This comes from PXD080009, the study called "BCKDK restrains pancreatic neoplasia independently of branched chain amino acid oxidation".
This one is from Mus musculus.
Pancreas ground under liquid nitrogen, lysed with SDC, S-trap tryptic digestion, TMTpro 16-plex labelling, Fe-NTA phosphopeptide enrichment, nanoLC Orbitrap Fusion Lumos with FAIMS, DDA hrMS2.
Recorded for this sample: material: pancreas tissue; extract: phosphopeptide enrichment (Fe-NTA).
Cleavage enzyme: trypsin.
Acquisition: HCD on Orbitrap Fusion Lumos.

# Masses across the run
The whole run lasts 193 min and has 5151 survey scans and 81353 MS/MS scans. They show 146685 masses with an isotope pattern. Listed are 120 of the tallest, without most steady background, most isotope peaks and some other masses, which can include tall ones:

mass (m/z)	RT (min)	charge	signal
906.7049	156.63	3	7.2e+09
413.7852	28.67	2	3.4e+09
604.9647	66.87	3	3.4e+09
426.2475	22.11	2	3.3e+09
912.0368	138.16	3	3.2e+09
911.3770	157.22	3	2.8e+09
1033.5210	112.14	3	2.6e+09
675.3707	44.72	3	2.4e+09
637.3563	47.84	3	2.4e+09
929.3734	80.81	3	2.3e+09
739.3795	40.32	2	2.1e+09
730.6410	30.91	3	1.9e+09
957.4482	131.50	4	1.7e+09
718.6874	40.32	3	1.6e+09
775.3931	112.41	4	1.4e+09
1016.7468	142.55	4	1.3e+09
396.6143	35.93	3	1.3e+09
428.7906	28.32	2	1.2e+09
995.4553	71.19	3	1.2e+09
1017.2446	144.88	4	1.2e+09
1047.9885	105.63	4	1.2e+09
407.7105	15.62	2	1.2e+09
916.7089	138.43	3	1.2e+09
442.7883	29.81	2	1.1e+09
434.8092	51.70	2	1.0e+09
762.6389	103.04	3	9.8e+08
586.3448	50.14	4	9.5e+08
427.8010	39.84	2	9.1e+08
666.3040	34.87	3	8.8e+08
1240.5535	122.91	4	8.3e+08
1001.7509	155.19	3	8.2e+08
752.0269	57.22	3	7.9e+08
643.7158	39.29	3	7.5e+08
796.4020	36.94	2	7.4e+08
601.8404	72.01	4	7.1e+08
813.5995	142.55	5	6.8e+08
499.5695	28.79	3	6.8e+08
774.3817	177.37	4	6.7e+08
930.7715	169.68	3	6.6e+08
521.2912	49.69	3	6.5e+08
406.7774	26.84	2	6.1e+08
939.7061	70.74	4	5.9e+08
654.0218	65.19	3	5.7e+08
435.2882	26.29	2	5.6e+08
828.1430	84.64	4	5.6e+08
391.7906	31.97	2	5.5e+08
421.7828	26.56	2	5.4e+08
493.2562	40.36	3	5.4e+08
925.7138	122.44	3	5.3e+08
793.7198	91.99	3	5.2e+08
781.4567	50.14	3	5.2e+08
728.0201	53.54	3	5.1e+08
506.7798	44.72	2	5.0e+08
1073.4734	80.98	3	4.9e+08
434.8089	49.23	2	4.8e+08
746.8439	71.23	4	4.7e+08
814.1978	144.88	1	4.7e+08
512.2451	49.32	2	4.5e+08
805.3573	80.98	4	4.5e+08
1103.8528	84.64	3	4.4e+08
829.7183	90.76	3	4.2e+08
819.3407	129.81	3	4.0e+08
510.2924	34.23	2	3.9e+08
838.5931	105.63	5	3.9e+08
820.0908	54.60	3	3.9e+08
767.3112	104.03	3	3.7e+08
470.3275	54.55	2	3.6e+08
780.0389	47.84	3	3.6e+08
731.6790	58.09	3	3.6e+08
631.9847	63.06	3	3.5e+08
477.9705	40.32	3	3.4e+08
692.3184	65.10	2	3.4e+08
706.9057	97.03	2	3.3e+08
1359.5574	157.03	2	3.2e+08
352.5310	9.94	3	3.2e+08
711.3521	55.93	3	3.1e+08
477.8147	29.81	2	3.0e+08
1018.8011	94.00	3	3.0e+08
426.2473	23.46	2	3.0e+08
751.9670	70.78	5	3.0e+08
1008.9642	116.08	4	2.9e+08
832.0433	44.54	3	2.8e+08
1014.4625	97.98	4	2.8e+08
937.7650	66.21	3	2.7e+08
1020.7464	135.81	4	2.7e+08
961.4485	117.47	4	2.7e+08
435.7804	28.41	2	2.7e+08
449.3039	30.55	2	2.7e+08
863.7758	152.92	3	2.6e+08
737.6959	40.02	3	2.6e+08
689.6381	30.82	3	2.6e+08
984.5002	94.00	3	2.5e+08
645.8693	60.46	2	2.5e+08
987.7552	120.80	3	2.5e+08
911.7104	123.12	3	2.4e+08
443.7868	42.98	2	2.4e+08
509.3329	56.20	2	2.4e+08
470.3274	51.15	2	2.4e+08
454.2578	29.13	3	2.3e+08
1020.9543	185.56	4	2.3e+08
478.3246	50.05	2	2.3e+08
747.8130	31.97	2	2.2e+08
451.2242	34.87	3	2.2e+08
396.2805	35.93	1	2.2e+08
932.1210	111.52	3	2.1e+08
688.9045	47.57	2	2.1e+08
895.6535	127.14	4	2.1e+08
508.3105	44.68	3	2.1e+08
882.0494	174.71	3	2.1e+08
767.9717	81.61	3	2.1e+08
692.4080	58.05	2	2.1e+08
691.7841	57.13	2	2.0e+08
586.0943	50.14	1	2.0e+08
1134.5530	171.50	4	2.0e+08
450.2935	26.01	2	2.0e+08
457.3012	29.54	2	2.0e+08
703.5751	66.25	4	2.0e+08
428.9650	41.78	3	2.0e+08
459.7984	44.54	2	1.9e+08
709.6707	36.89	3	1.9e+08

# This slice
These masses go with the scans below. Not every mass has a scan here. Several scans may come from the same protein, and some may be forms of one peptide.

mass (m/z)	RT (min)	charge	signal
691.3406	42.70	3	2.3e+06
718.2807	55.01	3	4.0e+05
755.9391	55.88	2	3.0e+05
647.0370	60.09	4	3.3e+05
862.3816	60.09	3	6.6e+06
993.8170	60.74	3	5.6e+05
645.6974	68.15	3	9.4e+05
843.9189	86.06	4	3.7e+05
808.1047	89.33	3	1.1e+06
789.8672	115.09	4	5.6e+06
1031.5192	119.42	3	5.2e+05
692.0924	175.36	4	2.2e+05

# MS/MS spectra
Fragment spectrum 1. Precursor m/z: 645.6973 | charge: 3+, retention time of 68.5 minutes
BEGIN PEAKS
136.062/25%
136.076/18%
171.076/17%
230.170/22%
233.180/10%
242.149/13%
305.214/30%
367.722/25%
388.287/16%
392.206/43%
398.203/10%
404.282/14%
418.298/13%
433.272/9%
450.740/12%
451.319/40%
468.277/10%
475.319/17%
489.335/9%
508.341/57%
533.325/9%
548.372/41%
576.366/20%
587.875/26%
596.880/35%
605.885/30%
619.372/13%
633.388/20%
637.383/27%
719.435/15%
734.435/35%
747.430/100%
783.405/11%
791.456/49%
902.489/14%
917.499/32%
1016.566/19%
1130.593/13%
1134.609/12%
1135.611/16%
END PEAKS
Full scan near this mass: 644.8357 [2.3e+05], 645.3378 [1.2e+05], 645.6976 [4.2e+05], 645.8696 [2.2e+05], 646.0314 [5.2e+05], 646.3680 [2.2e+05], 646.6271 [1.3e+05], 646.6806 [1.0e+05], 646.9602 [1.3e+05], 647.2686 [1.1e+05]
Assignment: (tmtpro)-GLTGNP(ox)GVQGPEGK(tmtpro) - moderate
Protein: Collagen alpha-2(V) chain (Col5a2, Q3U962), if the peptide is right
Annotated peaks: internal-P(ox)G at 171.076, tag ion at 305.214, y4^2 at 367.722, internal-P(ox)GVQ at 398.203, y1 at 451.319, b2 at 475.319, y2 at 508.341, a3 at 548.372, b3 at 576.366, y3-H2O at 619.372, b4 at 633.388, y3 at 637.383, a5 at 719.435, y4 at 734.435, b5 at 747.430, y5 at 791.456, y6-NH3 at 902.489, b7 at 917.499, b8 at 1016.566

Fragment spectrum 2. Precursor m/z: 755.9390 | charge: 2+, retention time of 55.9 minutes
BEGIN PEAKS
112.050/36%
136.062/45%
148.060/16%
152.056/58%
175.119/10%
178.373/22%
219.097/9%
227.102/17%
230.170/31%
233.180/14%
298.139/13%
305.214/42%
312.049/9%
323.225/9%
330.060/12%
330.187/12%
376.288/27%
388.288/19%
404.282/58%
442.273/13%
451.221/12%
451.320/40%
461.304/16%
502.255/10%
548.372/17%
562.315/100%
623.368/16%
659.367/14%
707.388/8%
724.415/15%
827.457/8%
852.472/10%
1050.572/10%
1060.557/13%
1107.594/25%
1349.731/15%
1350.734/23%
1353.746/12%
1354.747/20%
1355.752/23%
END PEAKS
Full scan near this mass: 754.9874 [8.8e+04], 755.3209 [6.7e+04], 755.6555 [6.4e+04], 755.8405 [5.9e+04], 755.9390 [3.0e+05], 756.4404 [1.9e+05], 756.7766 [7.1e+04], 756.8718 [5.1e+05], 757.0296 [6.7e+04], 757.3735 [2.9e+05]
Assignment: (tmtpro)-VGPTGATGDK(tmtpro) - very high
Protein: Collagen alpha-2(V) chain (Col5a2, Q3U962)
Annotated peaks: tag ion at 305.214, a1 at 376.288, b1 at 404.282, y1 at 451.320, b2 at 461.304, y3 at 623.368, y4-NH3 at 707.388, y4 at 724.415, y6 at 852.472, y8 at 1050.572, b9 at 1060.557, y9 at 1107.594

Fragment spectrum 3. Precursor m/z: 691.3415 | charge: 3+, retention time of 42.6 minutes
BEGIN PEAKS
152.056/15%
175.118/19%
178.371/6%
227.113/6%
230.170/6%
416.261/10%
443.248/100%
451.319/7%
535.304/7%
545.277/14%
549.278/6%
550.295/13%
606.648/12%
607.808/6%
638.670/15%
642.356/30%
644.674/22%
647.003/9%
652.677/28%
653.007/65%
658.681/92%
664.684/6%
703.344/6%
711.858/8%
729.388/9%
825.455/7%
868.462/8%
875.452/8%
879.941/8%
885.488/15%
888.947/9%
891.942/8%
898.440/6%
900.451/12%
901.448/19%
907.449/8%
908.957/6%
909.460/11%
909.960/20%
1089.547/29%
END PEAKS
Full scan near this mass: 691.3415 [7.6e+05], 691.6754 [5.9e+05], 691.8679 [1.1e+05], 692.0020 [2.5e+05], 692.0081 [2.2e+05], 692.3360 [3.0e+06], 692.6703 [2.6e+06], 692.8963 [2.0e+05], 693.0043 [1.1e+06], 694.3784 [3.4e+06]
Assignment: (tmtpro)-TES(ph)RDVDSRPEIQR - high or (tmtpro)-T(ph)ESRDVDSRPEIQR - very low
Protein: CKLF-like MARVEL transmembrane domain-containing protein 4 (Cmtm4, Q8CJ61)
Annotated peaks (top candidate): y1 at 175.118, y3 at 416.261, y7^2 at 443.248, b2 at 535.304, b7-H3PO4^2 at 545.277, y9^2 at 550.295, y10^2 at 607.808, y5 at 642.356, p-H3PO4^3 at 658.681, y7-NH3 at 868.462, b5-H3PO4 at 875.452, y7 at 885.488, b7-H3PO4 at 1089.547

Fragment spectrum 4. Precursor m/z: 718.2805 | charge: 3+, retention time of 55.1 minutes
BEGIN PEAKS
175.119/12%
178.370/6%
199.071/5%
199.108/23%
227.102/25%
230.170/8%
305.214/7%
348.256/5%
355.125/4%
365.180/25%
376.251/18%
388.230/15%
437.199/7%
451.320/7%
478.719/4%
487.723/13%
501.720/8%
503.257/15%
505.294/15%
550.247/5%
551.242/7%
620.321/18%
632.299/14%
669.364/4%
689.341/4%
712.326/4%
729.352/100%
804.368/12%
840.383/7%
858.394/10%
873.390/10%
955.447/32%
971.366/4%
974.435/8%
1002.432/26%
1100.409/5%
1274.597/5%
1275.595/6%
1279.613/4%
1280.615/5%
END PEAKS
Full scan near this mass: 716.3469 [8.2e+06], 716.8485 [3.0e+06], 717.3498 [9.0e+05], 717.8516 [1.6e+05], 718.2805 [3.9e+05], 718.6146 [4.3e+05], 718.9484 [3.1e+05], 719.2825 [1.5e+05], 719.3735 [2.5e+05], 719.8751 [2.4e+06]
Assignment: (tmtpro)-AEDS(ph)DS(ph)EPEPEDNVR - very high
Protein: 5'-3' exoribonuclease 2 (Xrn2, Q9DBR1)
Annotated peaks: y1 at 175.119, internal-EP-CO at 199.108, internal-EP at 227.102, tag ion at 305.214, a1 at 348.256, y6^2 at 365.180, b1 at 376.251, y3 at 388.230, y4 at 503.257, b2 at 505.294, b3 at 620.321, y5 at 632.299, b4-H3PO4 at 689.341, y6-NH3 at 712.326, y6 at 729.352, b5-H3PO4 at 804.368, y7-H2O at 840.383, y7 at 858.394, y8 at 955.447, b6-H3PO4 at 971.366, b7-H3PO4 at 1100.409

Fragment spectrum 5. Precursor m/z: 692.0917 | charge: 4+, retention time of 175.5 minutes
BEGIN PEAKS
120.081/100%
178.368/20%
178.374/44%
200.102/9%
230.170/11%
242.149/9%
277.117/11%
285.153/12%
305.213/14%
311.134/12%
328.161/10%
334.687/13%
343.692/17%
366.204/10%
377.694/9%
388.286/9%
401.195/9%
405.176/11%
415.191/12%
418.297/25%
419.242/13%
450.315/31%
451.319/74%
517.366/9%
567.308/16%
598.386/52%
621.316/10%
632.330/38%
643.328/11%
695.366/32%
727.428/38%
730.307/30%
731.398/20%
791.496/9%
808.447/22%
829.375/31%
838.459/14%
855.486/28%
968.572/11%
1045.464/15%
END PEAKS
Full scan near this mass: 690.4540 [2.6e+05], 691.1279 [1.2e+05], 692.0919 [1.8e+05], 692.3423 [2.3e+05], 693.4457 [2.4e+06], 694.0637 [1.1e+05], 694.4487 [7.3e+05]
Assignment: (tmtpro)-GSS(ph)NVFSMFEQAQIQEFK(tmtpro) - low or (tmtpro)-GS(ph)SNVFSMFEQAQIQEFK(tmtpro) - low
Protein: Myosin regulatory light chain 2, atrial isoform (Myl7, Q9QVP4)
Annotated peaks (top candidate): immonium F at 120.081, internal-QA at 200.102, internal-QI at 242.149, internal-FE at 277.117, tag ion at 305.213, internal-QAQ at 328.161, internal-FEQ at 405.176, y4-H2O^2 at 419.242, y1 at 451.319, y2 at 598.386, b4-H3PO4 at 632.330, y3 at 727.428, b4 at 730.307, b5-H3PO4 at 731.398, b5 at 829.375, y4-NH3 at 838.459, y4 at 855.486, y5 at 968.572, b7-H2O at 1045.464

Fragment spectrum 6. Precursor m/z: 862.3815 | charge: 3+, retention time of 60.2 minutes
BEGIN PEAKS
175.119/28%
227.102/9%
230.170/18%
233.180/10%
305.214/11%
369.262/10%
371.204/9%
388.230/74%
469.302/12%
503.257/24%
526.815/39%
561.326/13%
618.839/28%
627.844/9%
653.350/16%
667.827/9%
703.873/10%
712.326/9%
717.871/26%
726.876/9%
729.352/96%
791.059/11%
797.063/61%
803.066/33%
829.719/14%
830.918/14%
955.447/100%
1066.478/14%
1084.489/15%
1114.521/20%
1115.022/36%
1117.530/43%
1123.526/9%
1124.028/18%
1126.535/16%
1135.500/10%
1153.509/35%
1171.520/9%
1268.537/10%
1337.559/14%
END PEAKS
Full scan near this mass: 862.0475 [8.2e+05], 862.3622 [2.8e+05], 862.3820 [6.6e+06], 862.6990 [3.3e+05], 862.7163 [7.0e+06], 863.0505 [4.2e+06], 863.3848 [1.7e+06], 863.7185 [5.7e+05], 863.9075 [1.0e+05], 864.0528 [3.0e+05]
Against scan 4, this peptide measures about 432.30 Da heavier. Recurring here: that scan's y1, y3, y4, y6 and y8.
Assignment: (tmtpro)-K(tmtpro)AEDS(ph)DS(ph)EPEPEDNVR - very high
Protein: 5'-3' exoribonuclease 2 (Xrn2, Q9DBR1)
Annotated peaks: y1 at 175.119, internal-EP at 227.102, tag ion at 305.214, b1^2 at 369.262, y3-NH3 at 371.204, y3 at 388.230, b3^2 at 469.302, y4 at 503.257, b4^2 at 526.815, b5-H3PO4^2 at 561.326, b6-H3PO4^2 at 618.839, b6^2 at 667.827, y6-NH3 at 712.326, y6 at 729.352, p-H3PO4^3 at 829.719, y8 at 955.447, y9-H2O at 1066.478, y9 at 1084.489, y10-H3PO4 at 1153.509, y11-H3PO4 at 1268.537

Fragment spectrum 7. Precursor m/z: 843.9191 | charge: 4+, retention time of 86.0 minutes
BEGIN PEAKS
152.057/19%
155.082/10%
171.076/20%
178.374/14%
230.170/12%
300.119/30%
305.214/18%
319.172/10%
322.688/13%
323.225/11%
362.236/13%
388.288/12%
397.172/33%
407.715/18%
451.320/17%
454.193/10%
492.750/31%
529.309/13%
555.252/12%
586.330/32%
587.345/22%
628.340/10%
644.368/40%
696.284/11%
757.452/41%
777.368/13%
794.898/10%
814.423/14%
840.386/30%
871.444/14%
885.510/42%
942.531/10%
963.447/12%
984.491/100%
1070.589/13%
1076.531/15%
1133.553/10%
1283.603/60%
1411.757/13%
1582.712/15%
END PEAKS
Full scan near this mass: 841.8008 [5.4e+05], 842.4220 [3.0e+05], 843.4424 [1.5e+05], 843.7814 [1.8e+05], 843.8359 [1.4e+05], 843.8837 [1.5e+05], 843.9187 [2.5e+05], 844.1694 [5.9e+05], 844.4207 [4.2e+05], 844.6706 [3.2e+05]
Assignment: (tmtpro)-GPQGLQGQQGGVGPAGPP(ox)GEP(ox)GEP(ox)GPMGPIGSR - moderate
Protein: Collagen alpha-2(V) chain (Col5a2, Q3U962), if the peptide is right
Annotated peaks: internal-GP at 155.082, internal-P(ox)G at 171.076, internal-P(ox)GE at 300.119, tag ion at 305.214, y3 at 319.172, b1 at 362.236, internal-PP(ox)GE at 397.172, y8^2 at 407.715, y10^2 at 492.750, y5 at 529.309, y6 at 586.330, b3 at 587.345, b4 at 644.368, b5 at 757.452, y8 at 814.423, y17^2 at 840.386, y9 at 871.444, b6 at 885.510, b7 at 942.531, y10 at 984.491, b8 at 1070.589, y13 at 1283.603, b12 at 1411.757, y16 at 1582.712

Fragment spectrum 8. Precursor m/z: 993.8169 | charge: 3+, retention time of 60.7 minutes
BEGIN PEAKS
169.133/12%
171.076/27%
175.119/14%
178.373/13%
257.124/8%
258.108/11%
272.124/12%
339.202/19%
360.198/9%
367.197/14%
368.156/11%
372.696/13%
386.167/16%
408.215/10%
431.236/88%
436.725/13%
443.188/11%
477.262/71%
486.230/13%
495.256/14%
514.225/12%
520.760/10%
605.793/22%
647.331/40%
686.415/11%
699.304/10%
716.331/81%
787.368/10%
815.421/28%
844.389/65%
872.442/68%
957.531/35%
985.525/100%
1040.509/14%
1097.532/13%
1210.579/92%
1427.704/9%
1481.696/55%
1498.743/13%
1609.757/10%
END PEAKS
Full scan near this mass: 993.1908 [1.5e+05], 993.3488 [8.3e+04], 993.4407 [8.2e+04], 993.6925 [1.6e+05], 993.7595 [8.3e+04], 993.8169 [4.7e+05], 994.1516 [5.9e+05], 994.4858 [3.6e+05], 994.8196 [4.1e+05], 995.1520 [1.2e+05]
Assignment: (tmtpro)-GDP(ox)GPAGLP(ox)GSQGAP(ox)GTP(ox)GPVGAP(ox)GDAGQR - moderate
Protein: Collagen alpha-2(V) chain (Col5a2, Q3U962), if the peptide is right
Annotated peaks: internal-P(ox)G at 171.076, y1 at 175.119, internal-QGA at 257.124, internal-P(ox)GS at 258.108, internal-P(ox)GT at 272.124, internal-PAGL at 339.202, y3 at 360.198, internal-P(ox)GPV at 367.197, internal-P(ox)GSQ at 386.167, y4 at 431.236, internal-P(ox)GSQG at 443.188, b2 at 477.262, internal-P(ox)GPVGA at 495.256, internal-P(ox)GSQGA at 514.225, y11^2 at 520.760, y13^2 at 605.793, b4 at 647.331, y7-NH3 at 699.304, y7 at 716.331, y8 at 787.368, b6 at 815.421, y9 at 844.389, b7 at 872.442, a8 at 957.531, b8 at 985.525, y11 at 1040.509, y12 at 1097.532, y13 at 1210.579, b13 at 1427.704, y16 at 1481.696, b14 at 1498.743, y18 at 1609.757

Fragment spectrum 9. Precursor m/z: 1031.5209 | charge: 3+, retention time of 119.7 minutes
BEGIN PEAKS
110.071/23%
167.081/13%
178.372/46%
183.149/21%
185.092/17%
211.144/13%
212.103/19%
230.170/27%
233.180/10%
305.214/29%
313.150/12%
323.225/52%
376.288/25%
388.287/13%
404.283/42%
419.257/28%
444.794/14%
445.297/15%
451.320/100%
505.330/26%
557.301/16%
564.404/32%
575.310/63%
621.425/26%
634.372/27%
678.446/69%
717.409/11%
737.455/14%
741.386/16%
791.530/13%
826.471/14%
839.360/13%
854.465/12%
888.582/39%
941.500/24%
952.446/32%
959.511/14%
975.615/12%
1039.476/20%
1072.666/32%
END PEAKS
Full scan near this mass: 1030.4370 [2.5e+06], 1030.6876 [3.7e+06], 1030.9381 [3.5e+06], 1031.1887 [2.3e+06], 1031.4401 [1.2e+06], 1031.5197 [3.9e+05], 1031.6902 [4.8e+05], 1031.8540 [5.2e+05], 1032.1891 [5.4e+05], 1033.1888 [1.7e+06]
Assignment: (tmtpro)-NSS(ph)PSISPNTSFASDGSPSPLGGIK(tmtpro) - moderate or (tmtpro)-NS(ph)SPSISPNTSFASDGSPSPLGGIK(tmtpro) - very low
Protein: 5'-3' exoribonuclease 2 (Xrn2, Q9DBR1)
Annotated peaks (top candidate): internal-PS-H2O at 167.081, internal-PL-CO at 183.149, internal-PS at 185.092, internal-PL at 211.144, internal-PN at 212.103, tag ion at 305.214, internal-PNT at 313.150, b1 at 419.257, y6^2 at 444.794, y6^2 13C at 445.297, y1 at 451.320, y2 at 564.404, b3-H3PO4 at 575.310, y3 at 621.425, y4 at 678.446, y5 at 791.530, b5-H2O at 839.360, y6 at 888.582, b6-H2O at 952.446, b7-H3PO4 at 959.511, y7 at 975.615, b7-H2O at 1039.476, y8 at 1072.666

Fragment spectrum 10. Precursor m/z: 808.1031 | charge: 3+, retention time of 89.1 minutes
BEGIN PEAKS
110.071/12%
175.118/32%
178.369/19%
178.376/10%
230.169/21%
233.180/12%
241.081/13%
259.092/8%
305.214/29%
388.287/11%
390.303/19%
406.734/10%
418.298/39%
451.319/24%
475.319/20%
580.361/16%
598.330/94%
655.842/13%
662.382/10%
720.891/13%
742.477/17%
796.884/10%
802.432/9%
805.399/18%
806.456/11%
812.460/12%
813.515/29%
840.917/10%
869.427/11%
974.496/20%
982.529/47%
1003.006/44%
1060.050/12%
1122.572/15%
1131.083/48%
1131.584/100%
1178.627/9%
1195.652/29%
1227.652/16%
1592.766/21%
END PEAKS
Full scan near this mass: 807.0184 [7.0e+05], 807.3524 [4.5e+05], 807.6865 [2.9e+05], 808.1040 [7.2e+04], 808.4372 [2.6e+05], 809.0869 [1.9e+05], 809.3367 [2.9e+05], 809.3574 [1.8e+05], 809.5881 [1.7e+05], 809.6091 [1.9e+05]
Assignment: (tmtpro)-LGPLGAP(ox)GEDGRP(ox)GPP(ox)GSIGIR - very low
Protein: Collagen alpha-2(V) chain (Col5a2, Q3U962), if the peptide is right
Annotated peaks: y1 at 175.118, tag ion at 305.214, a1 at 390.303, y8^2 at 406.734, b1 at 418.298, b2 at 475.319, y12^2 at 598.330, y13^2 at 655.842, b12^2 at 720.891, b5 at 742.477, y16-NH3^2 at 796.884, p-NH3^3 at 802.432, y16^2 at 805.399, y8 at 812.460, b6 at 813.515, y17^2 at 840.917, y18^2 at 869.427, y20^2 at 974.496, y10 at 982.529, y21^2 at 1003.006, y12-NH3 at 1178.627, y12 at 1195.652, b10 at 1227.652, y16-NH3 at 1592.766

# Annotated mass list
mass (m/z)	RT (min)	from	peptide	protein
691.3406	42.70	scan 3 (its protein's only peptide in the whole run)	(tmtpro)-TES(ph)RDVDSRPEIQR (site uncertain)	Cmtm4 (rests on one peptide)
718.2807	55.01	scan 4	(tmtpro)-AEDS(ph)DS(ph)EPEPEDNVR	Xrn2
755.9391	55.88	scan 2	(tmtpro)-VGPTGATGDK(tmtpro)	Col5a2
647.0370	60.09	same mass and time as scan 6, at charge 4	(tmtpro)-K(tmtpro)AEDS(ph)DS(ph)EPEPEDNVR	Xrn2
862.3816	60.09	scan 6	(tmtpro)-K(tmtpro)AEDS(ph)DS(ph)EPEPEDNVR	Xrn2
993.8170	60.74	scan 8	(tmtpro)-GDP(ox)GPAGLP(ox)GSQGAP(ox)GTP(ox)GPVGAP(ox)GDAGQR (uncertain)	Col5a2, if the peptide is right
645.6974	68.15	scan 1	(tmtpro)-GLTGNP(ox)GVQGPEGK(tmtpro) (uncertain)	Col5a2, if the peptide is right
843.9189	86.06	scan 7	(tmtpro)-GPQGLQGQQGGVGPAGPP(ox)GEP(ox)GEP(ox)GPMGPIGSR (uncertain)	Col5a2, if the peptide is right
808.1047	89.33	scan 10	(tmtpro)-LGPLGAP(ox)GEDGRP(ox)GPP(ox)GSIGIR (only a guess)	Col5a2, if the peptide is right
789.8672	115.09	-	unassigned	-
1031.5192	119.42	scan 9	(tmtpro)-NSS(ph)PSISPNTSFASDGSPSPLGGIK(tmtpro) (site uncertain)	Xrn2
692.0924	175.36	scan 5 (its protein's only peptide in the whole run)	(tmtpro)-GSS(ph)NVFSMFEQAQIQEFK(tmtpro) (site uncertain)	Myl7 (rests on one peptide)

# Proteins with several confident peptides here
- Scans 4, 6 and 9: 3 peptides of 5'-3' exoribonuclease 2 (Xrn2, Q9DBR1). These scans cover residues 469-493 and 495-510 of its 951 residues.